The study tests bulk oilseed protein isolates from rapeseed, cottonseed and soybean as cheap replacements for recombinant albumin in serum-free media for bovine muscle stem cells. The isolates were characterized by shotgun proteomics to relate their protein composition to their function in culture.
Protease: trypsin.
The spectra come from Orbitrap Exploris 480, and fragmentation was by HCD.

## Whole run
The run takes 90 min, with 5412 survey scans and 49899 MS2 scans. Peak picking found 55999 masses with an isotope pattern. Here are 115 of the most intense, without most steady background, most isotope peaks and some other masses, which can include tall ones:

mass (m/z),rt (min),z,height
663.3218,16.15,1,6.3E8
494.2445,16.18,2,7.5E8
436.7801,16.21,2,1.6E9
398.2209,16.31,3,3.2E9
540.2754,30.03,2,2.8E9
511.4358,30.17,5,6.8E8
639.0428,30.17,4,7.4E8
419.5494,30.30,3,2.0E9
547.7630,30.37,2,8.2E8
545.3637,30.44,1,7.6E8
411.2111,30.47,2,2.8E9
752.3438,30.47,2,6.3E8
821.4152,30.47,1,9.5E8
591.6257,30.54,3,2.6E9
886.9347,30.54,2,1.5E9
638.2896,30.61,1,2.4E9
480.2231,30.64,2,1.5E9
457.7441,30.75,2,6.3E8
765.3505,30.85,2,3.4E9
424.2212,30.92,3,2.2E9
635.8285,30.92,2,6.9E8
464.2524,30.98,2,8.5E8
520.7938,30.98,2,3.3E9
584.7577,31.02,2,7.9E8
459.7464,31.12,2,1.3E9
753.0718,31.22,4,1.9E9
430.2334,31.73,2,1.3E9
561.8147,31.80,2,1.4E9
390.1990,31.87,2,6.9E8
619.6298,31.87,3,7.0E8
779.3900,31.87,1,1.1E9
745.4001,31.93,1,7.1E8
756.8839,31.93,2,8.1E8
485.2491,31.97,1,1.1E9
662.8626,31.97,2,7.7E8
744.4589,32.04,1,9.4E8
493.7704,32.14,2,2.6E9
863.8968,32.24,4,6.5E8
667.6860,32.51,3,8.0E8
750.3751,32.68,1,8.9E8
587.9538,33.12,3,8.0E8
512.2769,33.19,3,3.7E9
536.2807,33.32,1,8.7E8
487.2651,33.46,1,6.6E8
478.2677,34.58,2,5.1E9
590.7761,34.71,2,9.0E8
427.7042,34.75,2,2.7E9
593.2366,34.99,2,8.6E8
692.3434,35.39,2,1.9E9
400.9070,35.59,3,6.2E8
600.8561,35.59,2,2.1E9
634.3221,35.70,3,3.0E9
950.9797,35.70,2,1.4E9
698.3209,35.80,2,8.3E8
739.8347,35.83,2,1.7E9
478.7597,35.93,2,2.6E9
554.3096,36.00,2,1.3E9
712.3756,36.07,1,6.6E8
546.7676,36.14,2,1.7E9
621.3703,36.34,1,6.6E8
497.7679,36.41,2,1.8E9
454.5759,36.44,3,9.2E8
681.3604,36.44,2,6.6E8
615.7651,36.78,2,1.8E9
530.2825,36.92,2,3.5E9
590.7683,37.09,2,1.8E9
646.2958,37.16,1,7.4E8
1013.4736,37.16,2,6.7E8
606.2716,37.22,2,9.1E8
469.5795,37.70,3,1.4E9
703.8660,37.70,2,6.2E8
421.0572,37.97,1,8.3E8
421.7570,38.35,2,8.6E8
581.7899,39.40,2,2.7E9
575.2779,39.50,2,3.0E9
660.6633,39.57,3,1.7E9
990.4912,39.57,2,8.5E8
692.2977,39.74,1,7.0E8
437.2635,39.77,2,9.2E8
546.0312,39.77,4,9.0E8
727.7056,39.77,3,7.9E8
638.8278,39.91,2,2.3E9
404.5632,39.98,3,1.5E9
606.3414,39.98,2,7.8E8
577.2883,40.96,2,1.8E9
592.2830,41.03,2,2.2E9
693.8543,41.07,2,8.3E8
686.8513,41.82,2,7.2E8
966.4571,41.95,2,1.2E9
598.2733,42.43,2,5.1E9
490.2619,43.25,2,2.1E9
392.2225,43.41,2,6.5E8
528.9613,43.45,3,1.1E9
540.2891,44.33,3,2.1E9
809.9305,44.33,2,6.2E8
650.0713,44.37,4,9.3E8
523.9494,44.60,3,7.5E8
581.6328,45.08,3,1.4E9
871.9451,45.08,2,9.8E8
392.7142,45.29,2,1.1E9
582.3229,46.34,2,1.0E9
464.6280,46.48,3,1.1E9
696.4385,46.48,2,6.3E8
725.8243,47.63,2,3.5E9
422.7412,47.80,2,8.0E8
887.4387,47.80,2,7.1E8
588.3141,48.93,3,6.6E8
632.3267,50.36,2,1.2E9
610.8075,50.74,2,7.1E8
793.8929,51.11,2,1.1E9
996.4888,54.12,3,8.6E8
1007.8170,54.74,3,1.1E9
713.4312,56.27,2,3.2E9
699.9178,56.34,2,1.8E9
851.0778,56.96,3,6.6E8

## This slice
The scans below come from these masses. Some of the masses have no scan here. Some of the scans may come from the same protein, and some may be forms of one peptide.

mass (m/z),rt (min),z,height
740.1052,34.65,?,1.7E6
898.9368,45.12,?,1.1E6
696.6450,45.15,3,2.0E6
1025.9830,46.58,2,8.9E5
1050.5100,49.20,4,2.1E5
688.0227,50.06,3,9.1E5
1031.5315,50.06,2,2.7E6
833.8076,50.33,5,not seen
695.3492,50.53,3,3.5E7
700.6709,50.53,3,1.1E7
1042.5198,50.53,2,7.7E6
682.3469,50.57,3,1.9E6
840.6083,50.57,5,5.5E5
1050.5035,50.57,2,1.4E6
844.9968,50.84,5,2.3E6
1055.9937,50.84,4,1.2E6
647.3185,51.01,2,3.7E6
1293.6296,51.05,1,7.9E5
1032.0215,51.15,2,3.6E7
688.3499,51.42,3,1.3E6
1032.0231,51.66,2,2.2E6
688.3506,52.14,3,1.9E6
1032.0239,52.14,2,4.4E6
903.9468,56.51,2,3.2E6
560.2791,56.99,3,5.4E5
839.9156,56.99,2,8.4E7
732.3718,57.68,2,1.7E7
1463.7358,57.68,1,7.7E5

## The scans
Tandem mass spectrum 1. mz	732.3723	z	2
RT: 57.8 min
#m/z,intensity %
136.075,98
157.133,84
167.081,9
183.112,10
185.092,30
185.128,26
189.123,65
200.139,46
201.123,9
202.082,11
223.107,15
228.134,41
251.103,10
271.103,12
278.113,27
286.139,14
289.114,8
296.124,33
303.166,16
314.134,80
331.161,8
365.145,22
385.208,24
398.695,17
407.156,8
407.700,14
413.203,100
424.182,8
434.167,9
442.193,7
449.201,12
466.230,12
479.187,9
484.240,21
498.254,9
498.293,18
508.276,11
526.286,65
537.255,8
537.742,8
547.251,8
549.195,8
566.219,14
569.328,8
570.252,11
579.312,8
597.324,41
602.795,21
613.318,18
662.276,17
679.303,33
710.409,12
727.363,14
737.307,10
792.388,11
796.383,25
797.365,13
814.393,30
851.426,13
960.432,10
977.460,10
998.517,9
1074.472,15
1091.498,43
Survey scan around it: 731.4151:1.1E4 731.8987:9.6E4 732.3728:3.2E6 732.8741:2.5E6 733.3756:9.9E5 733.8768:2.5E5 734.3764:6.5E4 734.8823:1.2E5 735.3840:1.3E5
Best candidate: AIPSEVLSNSYNLG
Match probability: 0.99
Peaks accounted for: 413.203: int(PSEV), 136.075: imm. Y, 157.133: a2, 314.134: int(PSE), 526.286: int(PSEVL), 189.123: y2, 597.324: b6, 296.124: int(PSE-18), 185.128: b2, 365.145: int(NSY), 613.318: int(PSEVLS), 303.166: y3, 286.139: y3-17, 466.230: y4, 271.103: int(SNS-18), 710.409: b7, 449.201: y4-17, 737.307: y7-17, 479.187: int(NSYN), 498.254: b5, 998.517: b10, 579.312: b6-18, 289.114: int(SNS), 569.328: a6

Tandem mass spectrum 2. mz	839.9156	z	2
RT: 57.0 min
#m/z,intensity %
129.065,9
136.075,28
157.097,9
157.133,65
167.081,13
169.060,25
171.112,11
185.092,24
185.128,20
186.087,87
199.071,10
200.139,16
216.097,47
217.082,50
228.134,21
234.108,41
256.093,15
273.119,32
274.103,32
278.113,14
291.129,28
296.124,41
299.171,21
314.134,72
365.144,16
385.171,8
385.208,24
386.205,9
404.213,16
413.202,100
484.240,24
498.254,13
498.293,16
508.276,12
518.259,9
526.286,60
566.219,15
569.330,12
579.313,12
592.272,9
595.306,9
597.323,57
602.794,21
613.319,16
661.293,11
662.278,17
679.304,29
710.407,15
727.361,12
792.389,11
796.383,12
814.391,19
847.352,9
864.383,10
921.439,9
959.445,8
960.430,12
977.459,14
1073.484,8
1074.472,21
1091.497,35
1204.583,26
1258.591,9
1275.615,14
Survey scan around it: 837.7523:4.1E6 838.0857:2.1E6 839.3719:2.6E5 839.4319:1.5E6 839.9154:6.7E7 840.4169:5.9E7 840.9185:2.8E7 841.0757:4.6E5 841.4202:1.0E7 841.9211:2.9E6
Relative to scan 1, this peptide measures about 215.09 Da heavier. Recurring here: scan 1's b2, b5, b6 and b7. Shifted by that mass: scan 1's y2 to 404.213 (y4 here), y3 to 518.259 (y5 here).
Best candidate: AIPSEVLSNSYNLGQS
Match probability: 0.99
Peaks accounted for: 413.202: int(PSEV), 314.134: int(PSE), 157.133: a2, 526.286: int(PSEVL), 597.323: b6, 217.082: y2-17, 216.097: y2-18, 234.108: y2, 296.124: int(PSE-18), 273.119: y3-18, 274.103: y3-17, 291.129: y3, 136.075: imm. Y, 299.171: int(LGQ), 185.128: b2, 404.213: y4, 613.319: int(PSEVLS), 365.144: int(NSY), 710.407: b7, 1275.615: b12, 498.254: b5, 579.313: b6-18, 569.330: a6, 864.383: y8-18, 518.259: y5, 1258.591: b12-17, 386.205: y4-18

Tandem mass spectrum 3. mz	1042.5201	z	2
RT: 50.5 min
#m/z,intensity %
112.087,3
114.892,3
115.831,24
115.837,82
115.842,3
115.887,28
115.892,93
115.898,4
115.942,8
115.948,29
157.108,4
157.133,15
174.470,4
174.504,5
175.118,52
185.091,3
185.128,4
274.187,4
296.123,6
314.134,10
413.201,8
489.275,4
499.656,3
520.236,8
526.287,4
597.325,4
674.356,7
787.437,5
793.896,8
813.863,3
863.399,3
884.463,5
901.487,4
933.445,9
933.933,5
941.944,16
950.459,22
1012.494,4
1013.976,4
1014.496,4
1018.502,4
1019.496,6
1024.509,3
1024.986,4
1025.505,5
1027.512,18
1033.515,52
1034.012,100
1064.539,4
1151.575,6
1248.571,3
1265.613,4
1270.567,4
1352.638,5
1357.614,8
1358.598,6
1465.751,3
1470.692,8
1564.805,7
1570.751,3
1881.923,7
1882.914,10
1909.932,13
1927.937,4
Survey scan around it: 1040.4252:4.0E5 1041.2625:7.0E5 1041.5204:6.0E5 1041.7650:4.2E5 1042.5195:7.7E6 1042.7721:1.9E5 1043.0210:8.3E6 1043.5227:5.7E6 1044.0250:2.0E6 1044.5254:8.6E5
Best candidate: AIPSEVLSNSYNLGQSQVR with a sodium ion in place of a proton (+21.982 Da); the site is not settled
Match probability: 0.90
Peaks accounted for: 1034.012: precursor-17^2+, 175.118: y1, 1033.515: precursor-18^2+, 950.459: y17^2+, 941.944: y17-17^2+, 157.133: a2, 1909.932: b18, 1882.914: y17-18 M+1, 520.236: b5, 1564.805: y14, 674.356: y6, 1881.923: y17-18, 1151.575: y10, 787.437: y7, 884.463: y8-17, 1352.638: y12, 901.487: y8, 185.128: b2, 1064.539: y9, 274.187: y2, 489.275: y4, 157.108: y1-18, 1265.613: y11, 1465.751: y13, 185.091: int(PS), 112.087: imm. R-17

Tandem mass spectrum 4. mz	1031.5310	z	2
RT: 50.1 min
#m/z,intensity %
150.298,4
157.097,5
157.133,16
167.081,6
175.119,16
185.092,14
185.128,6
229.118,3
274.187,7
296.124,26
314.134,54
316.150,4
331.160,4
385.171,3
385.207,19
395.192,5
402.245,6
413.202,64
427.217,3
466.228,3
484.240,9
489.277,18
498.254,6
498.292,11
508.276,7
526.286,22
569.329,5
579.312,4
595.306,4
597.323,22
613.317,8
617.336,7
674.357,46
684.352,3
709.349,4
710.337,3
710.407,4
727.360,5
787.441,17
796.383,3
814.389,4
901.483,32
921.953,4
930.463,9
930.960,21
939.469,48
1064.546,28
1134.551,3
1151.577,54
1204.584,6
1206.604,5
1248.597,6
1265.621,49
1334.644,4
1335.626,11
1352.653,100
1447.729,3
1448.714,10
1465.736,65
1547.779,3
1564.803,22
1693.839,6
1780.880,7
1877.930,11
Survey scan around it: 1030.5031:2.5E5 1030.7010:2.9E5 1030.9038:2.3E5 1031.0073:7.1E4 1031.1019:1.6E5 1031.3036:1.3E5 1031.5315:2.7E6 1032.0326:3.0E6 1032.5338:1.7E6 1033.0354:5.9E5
Relative to scan 3, this peptide measures about 21.98 Da lighter. Shared peaks include that scan's y7, y8, y9, y10, y11, y12, y13 and y14. Moved by the same mass, divided by the ion's charge: that scan's b5 to 498.254, y17^2+ to 939.469.
Best candidate: AIPSEVLSNSYNLGQSQVR
Match probability: 0.99
Peaks accounted for: 1352.653: y12, 1465.736: y13, 413.202: int(PSEV), 1151.577: y10, 314.134: int(PSE), 1265.621: y11, 939.469: y17^2+, 674.357: y6, 901.483: y8, 1064.546: y9, 296.124: int(PSE-18), 526.286: int(PSEVL), 597.323: b6, 1564.803: y14, 930.960: y17-17^2+, 489.277: y4, 787.441: y7, 157.133: a2, 175.119: y1, 185.092: int(PS), 1335.626: y12-17, 1877.930: y17, 1448.714: y13-17, 930.463: y17-18^2+, 613.317: int(PSEVLS), 274.187: y2, 617.336: y5, 1780.880: y16, 498.254: b5, 1248.597: y11-17, 402.245: y3, 167.081: int(PS-18), 185.128: b2, 1693.839: y15, 569.329: a6, 157.097: int(PS-28), 1334.644: y12-18, 710.407: b7, 316.150: int(SEV), 579.312: b6-18, 1547.779: y14-17, 229.118: int(EV), 1134.551: y10-17, 427.217: int(IPSE), 1447.729: y13-18

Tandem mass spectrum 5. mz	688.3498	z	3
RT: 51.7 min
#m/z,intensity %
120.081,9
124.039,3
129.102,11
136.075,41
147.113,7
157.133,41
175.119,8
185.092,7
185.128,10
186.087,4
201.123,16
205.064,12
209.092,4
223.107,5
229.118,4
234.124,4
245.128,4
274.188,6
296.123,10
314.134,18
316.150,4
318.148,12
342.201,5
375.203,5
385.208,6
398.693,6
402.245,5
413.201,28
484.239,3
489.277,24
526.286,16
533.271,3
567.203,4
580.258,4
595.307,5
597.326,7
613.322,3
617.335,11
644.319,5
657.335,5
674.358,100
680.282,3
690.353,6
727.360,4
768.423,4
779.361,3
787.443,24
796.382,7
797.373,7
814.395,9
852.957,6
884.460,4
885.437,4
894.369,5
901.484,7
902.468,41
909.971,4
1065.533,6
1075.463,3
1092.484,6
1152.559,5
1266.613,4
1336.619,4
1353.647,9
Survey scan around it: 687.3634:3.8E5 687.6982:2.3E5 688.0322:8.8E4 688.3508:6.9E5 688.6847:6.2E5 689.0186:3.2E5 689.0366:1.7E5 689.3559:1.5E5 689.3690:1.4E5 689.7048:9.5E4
Compared with scan 4, this peptide measures about 0.98 Da heavier. Shared peaks include that scan's b6, y1, y2, y3, y4, y5, y6 and y7. Moved by the same mass: scan 4's y8 to 902.468, y9 to 1065.533, y10 to 1152.559, y11 to 1266.613, y12 to 1353.647.
Best candidate: AIPSEVLSNSYN(+0.98)LGQSQVR
Match probability: 0.99
Peaks accounted for: 674.358: y6, 157.133: a2, 902.468: y8, 136.075: imm. Y, 413.201: int(PSEV), 787.443: y7, 489.277: y4, 314.134: int(PSE), 201.123: int(LS), 526.286: int(PSEVL), 617.335: y5, 296.123: int(PSE-18), 185.128: b2, 1353.647: y12, 175.119: y1, 597.326: b6, 185.092: int(PS), 1065.533: y9, 274.188: y2, 657.335: y6-17, 342.201: int(EVL), 1152.559: y10, 402.245: y3, 229.118: int(EV), 316.150: int(SEV), 1336.619: y12-17, 885.437: y8-17, 884.460: y8-18, 1266.613: y11, 186.087: int(GQ), 533.271: y9^2+, 613.322: int(PSEVLS)

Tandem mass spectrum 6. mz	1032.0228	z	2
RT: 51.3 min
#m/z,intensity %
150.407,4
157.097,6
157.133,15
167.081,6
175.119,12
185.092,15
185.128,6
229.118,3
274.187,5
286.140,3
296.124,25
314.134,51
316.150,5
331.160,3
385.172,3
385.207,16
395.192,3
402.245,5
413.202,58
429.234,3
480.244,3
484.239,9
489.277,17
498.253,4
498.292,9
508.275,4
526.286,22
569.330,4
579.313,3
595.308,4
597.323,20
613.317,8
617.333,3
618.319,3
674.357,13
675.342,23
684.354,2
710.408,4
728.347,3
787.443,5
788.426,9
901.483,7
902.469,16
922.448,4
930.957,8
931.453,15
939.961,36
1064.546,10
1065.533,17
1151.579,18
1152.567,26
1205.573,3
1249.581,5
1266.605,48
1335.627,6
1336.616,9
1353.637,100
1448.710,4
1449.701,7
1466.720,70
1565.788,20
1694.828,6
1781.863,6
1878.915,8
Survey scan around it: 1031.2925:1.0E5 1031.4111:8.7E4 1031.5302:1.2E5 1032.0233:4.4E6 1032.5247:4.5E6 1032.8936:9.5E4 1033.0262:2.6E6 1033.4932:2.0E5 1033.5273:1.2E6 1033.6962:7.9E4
The same neutral mass as scan 5, at another charge and at about the same time. The peaks in common include that scan's y5, y6, y7, y8, y9, y10, y11 and y12.
Best candidate: AIPSEVLSNSYN(+0.98)LGQSQVR
Match probability: 0.50
Close rivals: AIPSEVLSNSYNLGQ(+0.98)SQVR (prob. 0.35); AIPSEVLSN(+0.98)SYNLGQSQVR (prob. 0.10)
Peaks accounted for (first sequence): 1353.637: y12, 1466.720: y13, 413.202: int(PSEV), 314.134: int(PSE), 1266.605: y11, 939.961: y17^2+, 1152.567: y10, 296.124: int(PSE-18), 526.286: int(PSEVL), 1565.788: y14, 597.323: b6, 1065.533: y9, 489.277: y4, 902.469: y8, 157.133: a2, 185.092: int(PS), 931.453: y17-17^2+, 674.357: y6, 175.119: y1, 1336.616: y12-17, 930.957: y17-18^2+, 613.317: int(PSEVLS), 1878.915: y17, 1449.701: y13-17, 167.081: int(PS-18), 1781.863: y16, 1694.828: y15, 1335.627: y12-18, 157.097: int(PS-28), 185.128: b2, 402.245: y3, 316.150: int(SEV), 787.443: y7, 1249.581: y11-17, 274.187: y2, 1448.710: y13-18, 498.253: b5, 569.330: a6, 710.408: b7, 579.313: b6-18, 480.244: b5-18, 617.333: y5, 286.140: int(N(+0.98)LG), 229.118: int(EV), 429.234: int(SEVL)

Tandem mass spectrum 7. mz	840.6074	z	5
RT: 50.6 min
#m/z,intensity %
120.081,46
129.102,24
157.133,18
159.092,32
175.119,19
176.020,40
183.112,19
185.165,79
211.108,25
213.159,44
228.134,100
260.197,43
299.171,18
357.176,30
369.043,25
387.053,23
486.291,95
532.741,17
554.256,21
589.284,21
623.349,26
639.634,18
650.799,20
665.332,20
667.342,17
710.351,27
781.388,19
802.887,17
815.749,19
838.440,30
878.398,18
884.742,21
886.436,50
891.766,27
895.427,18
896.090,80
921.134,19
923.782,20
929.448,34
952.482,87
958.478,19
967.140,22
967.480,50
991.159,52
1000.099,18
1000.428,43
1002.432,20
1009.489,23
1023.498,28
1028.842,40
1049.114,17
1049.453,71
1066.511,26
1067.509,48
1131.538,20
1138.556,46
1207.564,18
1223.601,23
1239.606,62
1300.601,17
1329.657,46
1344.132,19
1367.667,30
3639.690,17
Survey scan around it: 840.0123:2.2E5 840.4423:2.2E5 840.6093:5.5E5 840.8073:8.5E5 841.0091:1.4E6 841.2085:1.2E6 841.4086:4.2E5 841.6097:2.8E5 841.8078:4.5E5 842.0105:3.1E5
Best candidate: no reliable match

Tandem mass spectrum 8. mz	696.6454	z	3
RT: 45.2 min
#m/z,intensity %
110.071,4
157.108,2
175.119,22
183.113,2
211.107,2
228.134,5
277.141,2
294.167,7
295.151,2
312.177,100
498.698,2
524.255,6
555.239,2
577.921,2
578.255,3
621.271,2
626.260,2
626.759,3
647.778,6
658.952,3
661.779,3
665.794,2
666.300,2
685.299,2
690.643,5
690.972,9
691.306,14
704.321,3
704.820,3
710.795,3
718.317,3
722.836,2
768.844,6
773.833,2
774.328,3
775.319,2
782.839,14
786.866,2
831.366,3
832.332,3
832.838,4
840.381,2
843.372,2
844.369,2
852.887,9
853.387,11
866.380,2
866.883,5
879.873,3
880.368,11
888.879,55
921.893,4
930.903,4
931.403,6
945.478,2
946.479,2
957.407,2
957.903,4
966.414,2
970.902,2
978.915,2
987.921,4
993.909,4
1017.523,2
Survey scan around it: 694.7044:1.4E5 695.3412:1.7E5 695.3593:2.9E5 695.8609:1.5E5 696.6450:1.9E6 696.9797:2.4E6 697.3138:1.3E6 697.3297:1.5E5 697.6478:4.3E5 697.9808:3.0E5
Best candidate: not identified

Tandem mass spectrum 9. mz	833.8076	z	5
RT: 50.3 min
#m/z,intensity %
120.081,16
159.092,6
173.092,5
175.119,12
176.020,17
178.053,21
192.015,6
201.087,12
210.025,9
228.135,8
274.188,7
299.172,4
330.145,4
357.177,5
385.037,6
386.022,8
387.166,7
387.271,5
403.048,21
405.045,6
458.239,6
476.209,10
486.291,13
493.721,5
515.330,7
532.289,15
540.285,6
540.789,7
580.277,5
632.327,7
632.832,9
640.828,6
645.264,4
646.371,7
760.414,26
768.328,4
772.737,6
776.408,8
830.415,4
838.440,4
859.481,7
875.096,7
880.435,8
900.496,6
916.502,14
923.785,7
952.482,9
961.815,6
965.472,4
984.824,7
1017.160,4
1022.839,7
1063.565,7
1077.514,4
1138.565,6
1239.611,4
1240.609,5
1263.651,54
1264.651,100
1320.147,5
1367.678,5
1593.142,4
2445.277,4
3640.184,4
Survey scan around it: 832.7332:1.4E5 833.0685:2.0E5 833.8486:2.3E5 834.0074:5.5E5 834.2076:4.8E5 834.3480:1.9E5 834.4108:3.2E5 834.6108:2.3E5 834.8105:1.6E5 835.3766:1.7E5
Best candidate: LNEC(+57.02)QLNNLNALEPDHRVES(-18.01)EGGLIQTWNSQHPELK
Match probability: 0.15
Close rivals: LNEC(+57.02)QLNNLNALEPDHRVESE(-18.01)GGLIQTWNSQHPELK (prob. 0.05); LNEC(+57.02)QLNNLNALEPD(-18.01)HRVESEGGLIQTWNSQHPELK (prob. 0.05); LNEC(+57.02)QLNNLNALEPDHRVE(-18.01)SEGGLIQTWNSQHPELK (prob. 0.05)
Peaks accounted for (first sequence): 486.291: y4, 952.482: y8, 880.435: y23^3+, 228.135: b2, 984.824: y26^3+, 1022.839: y27^3+, 159.092: imm. W, 1138.565: y9, 1367.678: y11, 1320.147: y23^2+, 1240.609: y10 M+1, 357.177: b3, 838.440: y7, 645.264: b5, 1239.611: y10

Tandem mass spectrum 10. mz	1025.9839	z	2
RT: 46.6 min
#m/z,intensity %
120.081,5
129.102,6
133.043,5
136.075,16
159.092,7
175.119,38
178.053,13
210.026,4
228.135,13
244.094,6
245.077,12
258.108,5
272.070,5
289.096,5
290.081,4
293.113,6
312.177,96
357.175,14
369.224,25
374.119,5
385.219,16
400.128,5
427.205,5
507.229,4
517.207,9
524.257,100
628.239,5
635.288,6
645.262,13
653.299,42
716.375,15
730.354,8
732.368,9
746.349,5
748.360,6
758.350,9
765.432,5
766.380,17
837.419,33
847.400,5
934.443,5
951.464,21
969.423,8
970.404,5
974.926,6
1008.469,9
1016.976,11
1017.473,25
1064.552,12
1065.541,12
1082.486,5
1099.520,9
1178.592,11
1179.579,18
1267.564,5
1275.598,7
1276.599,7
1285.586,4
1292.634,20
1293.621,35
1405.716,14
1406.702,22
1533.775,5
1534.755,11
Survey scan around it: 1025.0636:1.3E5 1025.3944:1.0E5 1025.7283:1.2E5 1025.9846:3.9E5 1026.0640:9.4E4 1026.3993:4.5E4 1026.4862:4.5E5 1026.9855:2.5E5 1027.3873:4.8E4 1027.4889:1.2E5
Best candidate: LNEC(+57.02)QLNN(+0.98)LNALEPDHR
Match probability: 0.70
Close rivals: LNEC(+57.02)QLNNLNALEPDHR selected as M+1 (prob. 0.15); LNEC(+57.02)QLN(+0.98)NLNALEPDHR (prob. 0.10)
Peaks accounted for (first sequence): 524.257: y4, 312.177: y2, 653.299: y5, 175.119: y1, 1293.621: y11, 837.419: y7, 1017.473: precursor-17^2+, 1406.702: y12, 951.464: y8, 1179.579: y10, 766.380: y6, 357.175: b3, 228.135: b2, 645.262: b5, 1064.552: y9, 1016.976: precursor-18^2+, 1534.755: y13, 758.350: b6, 517.207: b4, 730.354: a6, 1276.599: y11-17, 1275.598: y11-18, 244.094: int(NE), 635.288: y5-18, 272.070: int(EC(+57.02)-18), 289.096: int(C(+57.02)Q), 628.239: b5-17, 427.205: y3, 934.443: y8-17, 1267.564: b11-18, 1082.486: b9-18, 133.043: imm. C(cam), 507.229: y4-17, 1285.586: b11, 290.081: int(EC(+57.02))

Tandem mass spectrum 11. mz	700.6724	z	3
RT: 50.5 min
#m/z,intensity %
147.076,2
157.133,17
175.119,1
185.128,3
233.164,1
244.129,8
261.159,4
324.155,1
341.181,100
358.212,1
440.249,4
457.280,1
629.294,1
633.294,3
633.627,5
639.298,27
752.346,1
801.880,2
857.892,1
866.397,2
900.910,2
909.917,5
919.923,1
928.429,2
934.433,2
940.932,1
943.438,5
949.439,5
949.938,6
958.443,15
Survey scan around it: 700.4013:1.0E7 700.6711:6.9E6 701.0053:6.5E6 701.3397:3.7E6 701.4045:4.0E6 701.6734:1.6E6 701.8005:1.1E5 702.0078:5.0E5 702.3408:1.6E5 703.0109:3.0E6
Best candidate: not identified

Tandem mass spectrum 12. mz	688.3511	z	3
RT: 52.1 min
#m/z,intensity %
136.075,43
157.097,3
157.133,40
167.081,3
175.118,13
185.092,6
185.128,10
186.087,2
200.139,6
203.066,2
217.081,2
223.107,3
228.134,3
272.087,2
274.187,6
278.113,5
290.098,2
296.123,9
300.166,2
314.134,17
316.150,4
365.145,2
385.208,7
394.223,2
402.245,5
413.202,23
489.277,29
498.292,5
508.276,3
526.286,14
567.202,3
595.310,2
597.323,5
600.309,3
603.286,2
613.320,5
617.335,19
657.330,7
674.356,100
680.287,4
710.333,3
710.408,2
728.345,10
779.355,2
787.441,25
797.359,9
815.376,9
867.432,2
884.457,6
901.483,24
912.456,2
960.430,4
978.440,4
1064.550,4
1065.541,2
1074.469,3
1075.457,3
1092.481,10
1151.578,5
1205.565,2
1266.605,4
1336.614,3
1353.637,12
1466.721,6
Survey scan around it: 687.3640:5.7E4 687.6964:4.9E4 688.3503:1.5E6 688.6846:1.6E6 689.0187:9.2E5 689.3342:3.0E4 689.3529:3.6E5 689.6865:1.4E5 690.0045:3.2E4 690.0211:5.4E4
The same precursor as scan 5 and at about the same time. A modification may sit on another residue here, which would move the fragments between the two sites. Recurring here: that scan's y2, y3, y4, y5, y6, y7, y11 and y12.
Best candidate: AIPSEVLSN(+0.98)SYNLGQSQVR
Match probability: 0.99
Peaks accounted for: 674.356: y6, 136.075: imm. Y, 157.133: a2, 489.277: y4, 787.441: y7, 901.483: y8, 413.202: int(PSEV), 617.335: y5, 314.134: int(PSE), 526.286: int(PSEVL), 175.118: y1, 1353.637: y12, 185.128: b2, 296.123: int(PSE-18), 657.330: y6-17, 185.092: int(PS), 1466.721: y13, 274.187: y2, 884.457: y8-17, 200.139: int(NL-28), 402.245: y3, 1151.578: y10, 278.113: int(YN), 597.323: b6, 613.320: int(PSEVLS), 1266.605: y11, 1064.550: y9, 316.150: int(SEV), 167.081: int(PS-18), 228.134: int(NL), 1336.614: y12-17, 600.309: y5-17, 157.097: int(PS-28), 365.145: int(SYN), 300.166: y5-18^2+, 203.066: int(SN(+0.98)), 394.223: y7^2+, 217.081: int(SE), 186.087: int(GQ), 272.087: int(SN(+0.98)S-18), 290.098: int(SN(+0.98)S), 710.408: b7

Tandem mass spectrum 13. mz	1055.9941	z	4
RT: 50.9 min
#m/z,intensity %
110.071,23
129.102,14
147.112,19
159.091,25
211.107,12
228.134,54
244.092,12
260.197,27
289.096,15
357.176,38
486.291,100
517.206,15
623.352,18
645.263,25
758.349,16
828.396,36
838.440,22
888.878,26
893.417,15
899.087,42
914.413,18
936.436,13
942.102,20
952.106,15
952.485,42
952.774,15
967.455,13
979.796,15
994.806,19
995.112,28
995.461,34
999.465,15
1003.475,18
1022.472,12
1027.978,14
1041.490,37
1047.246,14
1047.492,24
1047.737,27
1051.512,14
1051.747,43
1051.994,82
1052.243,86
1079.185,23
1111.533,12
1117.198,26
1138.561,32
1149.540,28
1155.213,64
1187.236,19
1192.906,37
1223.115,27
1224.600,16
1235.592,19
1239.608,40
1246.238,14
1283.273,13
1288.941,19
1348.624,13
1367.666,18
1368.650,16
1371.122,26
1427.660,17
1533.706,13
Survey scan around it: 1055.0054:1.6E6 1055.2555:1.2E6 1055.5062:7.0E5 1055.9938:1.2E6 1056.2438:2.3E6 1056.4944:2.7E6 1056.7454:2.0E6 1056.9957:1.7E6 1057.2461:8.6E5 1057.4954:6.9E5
Best candidate: LNEC(+57.02)QLNNLNALEPDHRVESEGGLIQTWNSQHPELK, carrying a potassium ion in place of a proton (+37.956 Da) at an undetermined site
Match probability: 0.90
Peaks accounted for: 486.291: y4, 1052.243: precursor-17^4+ M+2, 1051.994: precursor-17^4+ M+1, 1155.213: y30^3+, 228.134: b2, 1051.747: precursor-17^4+, 952.485: y8, 1239.608: y10, 357.176: b3, 1041.490: y27^3+, 1192.906: y31^3+, 1138.561: y9, 260.197: y2, 1223.115: y21^2+, 1371.122: b24^2+, 1117.198: y29^3+, 159.091: imm. W, 645.263: b5, 110.071: imm. H, 1079.185: y28^3+, 838.440: y7, 942.102: y24^3+, 1235.592: y32^3+, 1288.941: y33^3+, 147.112: y1, 914.413: b24^3+, 623.352: y5, 1367.666: y11, 1003.475: y26^3+, 1427.660: b25^2+, 758.349: b6, 952.106: b25^3+, 979.796: y25^3+, 517.206: b4, 289.096: int(C(+57.02)Q), 129.102: y1-18, 1533.706: b27-17^2+, 211.107: b2-17, 244.092: int(NE)

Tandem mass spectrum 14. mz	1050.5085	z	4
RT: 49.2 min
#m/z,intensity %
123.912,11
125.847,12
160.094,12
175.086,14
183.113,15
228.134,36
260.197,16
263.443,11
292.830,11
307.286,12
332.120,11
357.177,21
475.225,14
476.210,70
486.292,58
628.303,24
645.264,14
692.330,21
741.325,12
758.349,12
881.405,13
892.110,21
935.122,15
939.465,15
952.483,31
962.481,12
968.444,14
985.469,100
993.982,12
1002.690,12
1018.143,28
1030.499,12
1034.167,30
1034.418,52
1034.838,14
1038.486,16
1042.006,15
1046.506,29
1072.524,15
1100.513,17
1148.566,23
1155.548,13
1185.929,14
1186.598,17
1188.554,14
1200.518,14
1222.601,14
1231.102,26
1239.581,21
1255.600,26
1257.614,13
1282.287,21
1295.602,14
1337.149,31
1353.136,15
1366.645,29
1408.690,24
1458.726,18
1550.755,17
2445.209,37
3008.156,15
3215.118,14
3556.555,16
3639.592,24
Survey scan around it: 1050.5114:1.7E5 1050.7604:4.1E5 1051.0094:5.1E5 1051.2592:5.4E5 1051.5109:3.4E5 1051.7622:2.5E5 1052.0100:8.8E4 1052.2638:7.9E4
Best candidate: LNEC(+57.02)QLNNLNALEPDHRVESEGGLIQTW(+15.99)NSQHPELK
Match probability: 0.40
Peaks accounted for: 486.292: y4, 228.134: b2, 952.483: y8, 1337.149: y23^2+, 1034.167: y27^3+, 1366.645: y11-17, 1255.600: y10, 1231.102: y21^2+, 628.303: y10^2+, 1408.690: b25^2+, 692.330: y11^2+, 357.177: b3, 1550.755: y27^2+, 260.197: y2, 939.465: b25^3+, 1295.602: b23^2+, 645.264: b5, 1222.601: y21-17^2+, 758.349: b6, 741.325: b6-17

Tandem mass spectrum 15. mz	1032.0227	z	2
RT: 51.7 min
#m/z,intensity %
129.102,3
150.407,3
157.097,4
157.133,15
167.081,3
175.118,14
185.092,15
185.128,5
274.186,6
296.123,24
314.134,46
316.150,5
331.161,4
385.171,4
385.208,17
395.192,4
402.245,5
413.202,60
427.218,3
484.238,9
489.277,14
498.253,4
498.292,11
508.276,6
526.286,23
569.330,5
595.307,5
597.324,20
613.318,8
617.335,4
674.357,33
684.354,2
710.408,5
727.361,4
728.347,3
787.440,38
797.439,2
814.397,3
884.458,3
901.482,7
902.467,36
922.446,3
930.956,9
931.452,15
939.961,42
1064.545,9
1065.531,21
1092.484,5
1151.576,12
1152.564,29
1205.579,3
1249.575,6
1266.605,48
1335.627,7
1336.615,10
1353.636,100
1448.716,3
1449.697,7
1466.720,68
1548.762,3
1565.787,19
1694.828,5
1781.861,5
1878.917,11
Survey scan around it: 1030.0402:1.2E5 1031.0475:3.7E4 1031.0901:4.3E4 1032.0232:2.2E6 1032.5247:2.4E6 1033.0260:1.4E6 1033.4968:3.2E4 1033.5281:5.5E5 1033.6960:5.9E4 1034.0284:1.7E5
Same neutral mass as scan 12, in a different charge state and at about the same time. A modification may sit on another residue here, which would move the fragments between the two sites. The peaks in common include scan 12's y3, y4, y5, y6, y7, y11, y12 and y13.
Best candidate: AIPSEVLSNSYN(+0.98)LGQSQVR
Match probability: 0.98
Peaks accounted for: 1353.636: y12, 1466.720: y13, 413.202: int(PSEV), 1266.605: y11, 314.134: int(PSE), 939.961: y17^2+, 787.440: y7, 902.467: y8, 674.357: y6, 1152.564: y10, 296.123: int(PSE-18), 526.286: int(PSEVL), 1065.531: y9, 597.324: b6, 1565.787: y14, 157.133: a2, 931.452: y17-17^2+, 185.092: int(PS), 489.277: y4, 175.118: y1, 1878.917: y17, 1336.615: y12-17, 930.956: y17-18^2+, 613.318: int(PSEVLS), 1449.697: y13-17, 1335.627: y12-18, 274.186: y2, 1249.575: y11-17, 316.150: int(SEV), 185.128: b2, 1781.861: y16, 710.408: b7, 402.245: y3, 1694.828: y15, 569.330: a6, 617.335: y5, 157.097: int(PS-28), 498.253: b5, 1548.762: y14-17, 1448.716: y13-18, 427.218: int(IPSE), 167.081: int(PS-18), 884.458: y8-18, 797.439: b8

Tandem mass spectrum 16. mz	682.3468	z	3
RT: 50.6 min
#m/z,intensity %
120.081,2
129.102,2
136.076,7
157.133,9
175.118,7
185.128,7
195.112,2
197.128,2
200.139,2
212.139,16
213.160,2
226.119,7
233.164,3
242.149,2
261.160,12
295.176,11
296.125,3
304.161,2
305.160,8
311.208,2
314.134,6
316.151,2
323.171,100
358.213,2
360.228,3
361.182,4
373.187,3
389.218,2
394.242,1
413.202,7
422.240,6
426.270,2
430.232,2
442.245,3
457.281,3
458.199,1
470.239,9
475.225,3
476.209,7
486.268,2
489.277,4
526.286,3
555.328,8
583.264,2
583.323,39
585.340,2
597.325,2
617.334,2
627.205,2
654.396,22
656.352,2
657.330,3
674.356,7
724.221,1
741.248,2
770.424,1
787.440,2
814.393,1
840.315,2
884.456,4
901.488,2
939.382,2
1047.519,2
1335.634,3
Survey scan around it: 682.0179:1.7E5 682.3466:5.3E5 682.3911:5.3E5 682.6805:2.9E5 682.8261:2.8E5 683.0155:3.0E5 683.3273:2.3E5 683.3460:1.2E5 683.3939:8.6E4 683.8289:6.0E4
Best candidate: AIPSEVLSN(-17.03)SYNLGQSQVR
Match probability: 0.45
Close rivals: AIPSEVLSNSYN(-17.03)LGQSQVR (prob. 0.25)
Peaks accounted for (first sequence): 157.133: a2, 185.128: b2, 136.076: imm. Y, 175.118: y1, 674.356: y6, 489.277: y4, 884.456: y8-17, 442.245: y8-18^2+, 1335.634: y12, 657.330: y6-17, 1047.519: y9-17, 787.440: y7, 617.334: y5, 656.352: y6-18, 901.488: y8, 597.325: b6, 770.424: y7-17

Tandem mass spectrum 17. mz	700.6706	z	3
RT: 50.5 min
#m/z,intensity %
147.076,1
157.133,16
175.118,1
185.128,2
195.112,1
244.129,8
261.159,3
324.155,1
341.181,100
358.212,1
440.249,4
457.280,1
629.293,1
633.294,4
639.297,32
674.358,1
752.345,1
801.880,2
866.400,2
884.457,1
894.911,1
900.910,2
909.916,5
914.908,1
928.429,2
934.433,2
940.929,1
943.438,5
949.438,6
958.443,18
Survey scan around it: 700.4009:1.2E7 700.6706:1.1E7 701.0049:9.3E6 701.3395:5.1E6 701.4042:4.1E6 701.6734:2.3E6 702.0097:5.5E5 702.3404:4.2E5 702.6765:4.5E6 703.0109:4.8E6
Best candidate: not identified

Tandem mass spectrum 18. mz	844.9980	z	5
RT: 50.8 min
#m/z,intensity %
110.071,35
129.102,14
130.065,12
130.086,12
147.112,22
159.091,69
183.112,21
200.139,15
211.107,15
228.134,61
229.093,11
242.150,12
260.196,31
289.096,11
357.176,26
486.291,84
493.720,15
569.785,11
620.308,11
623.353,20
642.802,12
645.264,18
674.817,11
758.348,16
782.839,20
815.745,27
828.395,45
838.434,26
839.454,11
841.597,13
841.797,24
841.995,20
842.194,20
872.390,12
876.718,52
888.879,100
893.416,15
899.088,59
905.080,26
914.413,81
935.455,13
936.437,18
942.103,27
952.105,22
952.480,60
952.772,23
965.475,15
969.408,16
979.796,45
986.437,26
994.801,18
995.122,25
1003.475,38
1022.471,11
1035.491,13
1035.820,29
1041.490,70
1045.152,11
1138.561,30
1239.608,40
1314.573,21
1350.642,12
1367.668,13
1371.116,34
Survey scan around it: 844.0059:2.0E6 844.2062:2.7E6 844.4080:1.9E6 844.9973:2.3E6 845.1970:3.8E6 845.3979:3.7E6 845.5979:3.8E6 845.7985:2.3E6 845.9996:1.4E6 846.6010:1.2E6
Same neutral mass as scan 13, at another charge and at about the same time. A modification may sit on another residue here, which would move the fragments between the two sites. Shared peaks include scan 13's y8, y9, y10, y11, y24^3+, y25^3+, y26^3+ and y27^3+.
Best candidate: LNEC(+57.02)QLNNLNALEPDHRVESEGGLIQTWNSQHPELK and a calcium ion in place of two protons (+37.947 Da), position not fixed by the fragments
Match probability: 0.90
Peaks accounted for: 486.291: y4, 914.413: b24^3+, 1041.490: y27^3+, 159.091: imm. W, 228.134: b2, 952.480: y8, 876.718: b23^3+, 979.796: y25^3+, 1239.608: y10, 1003.475: y26^3+, 110.071: imm. H, 1371.116: b24^2+, 260.196: y2, 1138.561: y9, 942.103: y24^3+, 815.745: y21^3+, 838.434: y7, 986.437: b8, 357.176: b3, 841.797: precursor-17^5+ M+1, 147.112: y1, 952.105: b25^3+, 1314.573: b23^2+, 623.353: y5, 841.995: precursor-17^5+ M+2, 842.194: precursor-17^5+ M+3, 645.264: b5, 994.801: b26^3+, 969.408: b8-17, 758.348: b6, 211.107: b2-17, 200.139: a2, 129.102: y1-18, 841.597: precursor-17^5+, 1367.668: y11, 935.455: y8-17, 872.390: b7, 130.086: y1-17, 242.150: int(QL), 1350.642: y11-17, 620.308: y10^2+, 569.785: y9^2+, 289.096: int(C(+57.02)Q), 229.093: int(NN)

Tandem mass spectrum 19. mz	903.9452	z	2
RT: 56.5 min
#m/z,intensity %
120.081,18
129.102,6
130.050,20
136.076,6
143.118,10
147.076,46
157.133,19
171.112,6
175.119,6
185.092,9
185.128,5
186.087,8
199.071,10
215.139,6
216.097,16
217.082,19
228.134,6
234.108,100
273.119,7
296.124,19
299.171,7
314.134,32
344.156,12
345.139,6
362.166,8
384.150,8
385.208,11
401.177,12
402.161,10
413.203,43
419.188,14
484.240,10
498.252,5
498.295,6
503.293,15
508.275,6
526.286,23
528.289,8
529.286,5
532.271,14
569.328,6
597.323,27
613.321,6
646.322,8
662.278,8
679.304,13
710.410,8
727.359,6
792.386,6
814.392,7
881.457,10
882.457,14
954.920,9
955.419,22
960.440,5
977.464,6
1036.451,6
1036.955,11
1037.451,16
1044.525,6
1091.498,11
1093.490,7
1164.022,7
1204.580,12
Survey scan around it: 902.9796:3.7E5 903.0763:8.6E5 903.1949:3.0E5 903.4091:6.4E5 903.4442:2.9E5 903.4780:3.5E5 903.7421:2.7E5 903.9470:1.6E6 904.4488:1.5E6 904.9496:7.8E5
Against scan 2, the neutral mass is about 128.06 Da heavier. Shared peaks include scan 2's b2, b5, b6 and b7. Moved by the same mass: that scan's y2 to 362.166 (y3 here), y3 to 419.188 (y4 here), y4 to 532.271 (y5 here).
Best candidate: AIPSEVLSNSYNLGQSQ
Match probability: 0.99
Peaks accounted for: 234.108: y2, 147.076: y1, 413.203: int(PSEV), 314.134: int(PSE), 597.323: b6, 526.286: int(PSEVL), 130.050: y1-17, 217.082: y2-17, 296.124: int(PSE-18), 157.133: a2, 216.097: y2-18, 419.188: y4, 532.271: y5, 344.156: y3-18, 401.177: y4-18, 402.161: y4-17, 143.118: int(LG-28), 185.092: int(PS), 186.087: int(GQ), 710.410: b7, 362.166: y3, 299.171: int(LGQ), 273.119: int(GQS), 136.076: imm. Y, 171.112: int(LG), 613.321: int(PSEVLS), 228.134: int(NL), 569.328: a6, 345.139: y3-17, 498.252: b5, 185.128: b2

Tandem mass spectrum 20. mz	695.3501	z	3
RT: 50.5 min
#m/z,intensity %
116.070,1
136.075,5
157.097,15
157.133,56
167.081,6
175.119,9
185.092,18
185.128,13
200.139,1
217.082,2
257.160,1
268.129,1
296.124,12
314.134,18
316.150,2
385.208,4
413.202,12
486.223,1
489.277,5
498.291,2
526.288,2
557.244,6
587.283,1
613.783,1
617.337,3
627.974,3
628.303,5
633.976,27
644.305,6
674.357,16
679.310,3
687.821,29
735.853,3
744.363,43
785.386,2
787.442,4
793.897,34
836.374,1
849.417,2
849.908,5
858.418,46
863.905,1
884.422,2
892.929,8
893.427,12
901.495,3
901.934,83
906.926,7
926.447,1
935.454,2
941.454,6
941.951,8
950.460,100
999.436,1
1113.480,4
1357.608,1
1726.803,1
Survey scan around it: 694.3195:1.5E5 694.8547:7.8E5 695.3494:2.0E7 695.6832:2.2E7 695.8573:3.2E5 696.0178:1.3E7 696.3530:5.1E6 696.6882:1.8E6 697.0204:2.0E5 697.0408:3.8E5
The same neutral mass and time as scan 3, whose b2, y4, y6, y7, y8 and y17^2+ are here too. So it is probably the same peptide, though this scan can't settle it alone.
Best candidate: unidentified

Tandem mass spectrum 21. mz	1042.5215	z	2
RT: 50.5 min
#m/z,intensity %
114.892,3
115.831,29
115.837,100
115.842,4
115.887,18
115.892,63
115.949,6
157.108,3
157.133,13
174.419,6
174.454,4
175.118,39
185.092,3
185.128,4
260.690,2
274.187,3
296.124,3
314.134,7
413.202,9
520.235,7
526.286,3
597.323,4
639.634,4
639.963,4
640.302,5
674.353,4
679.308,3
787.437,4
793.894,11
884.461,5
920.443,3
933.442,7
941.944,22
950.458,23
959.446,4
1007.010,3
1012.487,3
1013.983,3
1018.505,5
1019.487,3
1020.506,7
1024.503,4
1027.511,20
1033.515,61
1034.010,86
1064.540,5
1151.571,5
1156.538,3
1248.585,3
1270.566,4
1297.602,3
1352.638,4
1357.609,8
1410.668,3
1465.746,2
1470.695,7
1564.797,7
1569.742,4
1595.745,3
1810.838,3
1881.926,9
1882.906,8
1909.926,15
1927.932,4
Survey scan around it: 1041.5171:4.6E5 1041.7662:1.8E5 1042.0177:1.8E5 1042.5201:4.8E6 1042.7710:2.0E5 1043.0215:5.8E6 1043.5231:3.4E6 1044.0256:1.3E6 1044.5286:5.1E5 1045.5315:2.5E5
The same precursor as scan 3 and at about the same time. Recurring here: that scan's y6, y7, y9, y10, y12, y13, y14 and y17^2+.
Best candidate: AIPSEVLSNSYNLGQSQVR and a sodium ion in place of a proton (+21.982 Da), position not fixed by the fragments
Match probability: 0.90
Peaks accounted for: 1034.010: precursor-17^2+, 1033.515: precursor-18^2+, 175.118: y1, 950.458: y17^2+, 941.944: y17-17^2+, 1909.926: b18, 157.133: a2, 1881.926: y17-18, 1882.906: y17-17, 1564.797: y14, 1020.506: b10, 520.235: b5, 1064.540: y9, 884.461: y8-17, 1151.571: y10, 787.437: y7, 185.128: b2, 674.353: y6, 1352.638: y12, 1297.602: b12, 185.092: int(PS), 274.187: y2, 1410.668: b13, 1248.585: y11-17, 1595.745: b15, 1007.010: y18^2+, 1810.838: b17, 157.108: y1-18, 1465.746: y13

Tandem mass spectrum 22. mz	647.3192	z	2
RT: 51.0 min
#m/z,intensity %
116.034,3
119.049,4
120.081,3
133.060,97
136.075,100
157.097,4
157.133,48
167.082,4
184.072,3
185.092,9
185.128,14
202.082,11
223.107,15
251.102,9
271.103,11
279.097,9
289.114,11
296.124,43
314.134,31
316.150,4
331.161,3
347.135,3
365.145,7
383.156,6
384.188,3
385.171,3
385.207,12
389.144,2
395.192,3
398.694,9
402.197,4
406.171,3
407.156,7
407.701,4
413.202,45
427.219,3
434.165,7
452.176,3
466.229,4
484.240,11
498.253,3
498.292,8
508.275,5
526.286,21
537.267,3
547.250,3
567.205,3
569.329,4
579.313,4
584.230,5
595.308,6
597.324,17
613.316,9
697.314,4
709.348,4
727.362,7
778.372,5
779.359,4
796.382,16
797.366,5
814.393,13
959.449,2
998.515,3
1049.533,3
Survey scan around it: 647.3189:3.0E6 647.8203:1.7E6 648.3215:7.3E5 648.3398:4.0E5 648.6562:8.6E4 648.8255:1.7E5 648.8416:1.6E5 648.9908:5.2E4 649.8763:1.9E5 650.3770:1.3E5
Relative to scan 1, this peptide measures about 170.11 Da lighter. Recurring here: scan 1's b2, b5, b6 and b10. Shifted by that mass: scan 1's y3 to 133.060 (y1 here), y4 to 296.124 (y2 here).
Best candidate: AIPSEVLSNSYN
Match probability: 0.99
Peaks accounted for: 136.075: imm. Y, 133.060: y1, 157.133: a2, 413.202: int(PSEV), 296.124: y2, 314.134: int(PSE), 526.286: int(PSEVL), 597.324: b6, 796.382: y7, 223.107: int(SY-28), 185.128: b2, 289.114: int(SNS), 271.103: int(SNS-18), 202.082: int(SN), 251.102: int(SY), 279.097: y2-17, 613.316: int(PSEVLS), 185.092: int(PS), 365.145: y3-18, 383.156: y3, 778.372: y7-18, 584.230: y5, 402.197: int(LSNS), 697.314: y6, 579.313: b6-18, 167.082: int(PS-18), 157.097: int(PS-28), 569.329: a6, 316.150: int(SEV), 779.359: y7-17, 498.253: b5, 452.176: int(SNSY), 427.219: int(IPSE), 184.072: int(SN-18), 567.205: y5-17, 116.034: y1-17, 998.515: b10

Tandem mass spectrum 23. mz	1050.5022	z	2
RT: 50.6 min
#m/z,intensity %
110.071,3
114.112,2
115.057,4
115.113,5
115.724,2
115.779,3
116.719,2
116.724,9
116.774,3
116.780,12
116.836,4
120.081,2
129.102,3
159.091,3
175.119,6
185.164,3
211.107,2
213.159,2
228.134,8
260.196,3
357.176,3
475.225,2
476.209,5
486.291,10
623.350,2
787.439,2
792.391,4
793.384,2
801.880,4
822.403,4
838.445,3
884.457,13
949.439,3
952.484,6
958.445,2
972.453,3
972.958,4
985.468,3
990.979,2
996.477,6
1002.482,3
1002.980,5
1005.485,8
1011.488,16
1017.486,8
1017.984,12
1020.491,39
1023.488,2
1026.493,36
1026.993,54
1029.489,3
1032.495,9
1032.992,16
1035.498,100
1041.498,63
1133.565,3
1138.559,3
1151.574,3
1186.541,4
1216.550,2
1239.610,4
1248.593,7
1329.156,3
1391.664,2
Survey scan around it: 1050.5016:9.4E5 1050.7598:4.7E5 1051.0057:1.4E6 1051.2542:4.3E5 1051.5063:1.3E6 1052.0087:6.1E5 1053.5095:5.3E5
Best candidate: unknown

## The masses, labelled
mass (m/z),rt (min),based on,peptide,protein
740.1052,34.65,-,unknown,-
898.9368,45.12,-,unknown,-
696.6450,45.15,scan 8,unknown,-
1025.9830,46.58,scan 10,LNEC(+57.02)QLNN(+0.98)LNALEPDHR (modification uncertain),GY4
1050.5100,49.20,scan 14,LNEC(+57.02)QLNNLNALEPDHRVESEGGLIQTW(+15.99)NSQHPELK (only a guess),"GY4, if the peptide is right"
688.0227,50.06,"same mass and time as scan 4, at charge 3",AIPSEVLSNSYNLGQSQVR,a variant or close relative of GY4
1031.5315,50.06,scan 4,AIPSEVLSNSYNLGQSQVR,a variant or close relative of GY4
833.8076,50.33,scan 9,LNEC(+57.02)QLNNLNALEPDHRVES(-18.01)EGGLIQTWNSQHPELK (only a guess),"GY4, if the peptide is right"
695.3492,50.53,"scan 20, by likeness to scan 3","AIPSEVLSNSYNLGQSQVR and a sodium ion in place of a proton (+21.982 Da), position not fixed by the fragments",a variant or close relative of GY4
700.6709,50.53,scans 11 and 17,unknown,-
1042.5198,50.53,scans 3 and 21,"AIPSEVLSNSYNLGQSQVR plus a sodium ion in place of a proton (+21.982 Da), site not determined",a variant or close relative of GY4
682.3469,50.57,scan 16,AIPSEVLSN(-17.03)SYNLGQSQVR (only a guess),"a variant or close relative of GY4, if the peptide is right"
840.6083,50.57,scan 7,unknown,-
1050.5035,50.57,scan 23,unknown,-
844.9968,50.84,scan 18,"LNEC(+57.02)QLNNLNALEPDHRVESEGGLIQTWNSQHPELK plus a calcium ion in place of two protons (+37.947 Da), site not determined",GY4
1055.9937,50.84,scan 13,LNEC(+57.02)QLNNLNALEPDHRVESEGGLIQTWNSQHPELK + a potassium ion in place of a proton (+37.956 Da) (site open),GY4
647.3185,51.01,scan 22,AIPSEVLSNSYN,a variant or close relative of GY4
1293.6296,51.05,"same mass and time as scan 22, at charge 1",AIPSEVLSNSYN,a variant or close relative of GY4
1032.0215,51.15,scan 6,AIPSEVLSNSYN(+0.98)LGQSQVR (site uncertain),a variant or close relative of GY4
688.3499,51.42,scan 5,AIPSEVLSNSYN(+0.98)LGQSQVR,a variant or close relative of GY4
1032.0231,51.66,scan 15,AIPSEVLSNSYN(+0.98)LGQSQVR,a variant or close relative of GY4
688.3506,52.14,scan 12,AIPSEVLSN(+0.98)SYNLGQSQVR,a variant or close relative of GY4
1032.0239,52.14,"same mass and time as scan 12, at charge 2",AIPSEVLSN(+0.98)SYNLGQSQVR,a variant or close relative of GY4
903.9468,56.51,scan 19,AIPSEVLSNSYNLGQSQ,a variant or close relative of GY4
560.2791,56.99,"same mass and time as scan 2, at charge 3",AIPSEVLSNSYNLGQS,a variant or close relative of GY4
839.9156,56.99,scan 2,AIPSEVLSNSYNLGQS,a variant or close relative of GY4
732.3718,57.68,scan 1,AIPSEVLSNSYNLG,a variant or close relative of GY4
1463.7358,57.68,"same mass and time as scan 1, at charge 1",AIPSEVLSNSYNLG,a variant or close relative of GY4

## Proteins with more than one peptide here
- Scans 1, 2, 3, 4, 5, 6, 10, 12, 13, 15, 18, 19, 21 and 22: 7 peptides of Glycinin G4 (GY4, P02858) or of its close relatives. Scans 9, 14 and 16 may belong here too.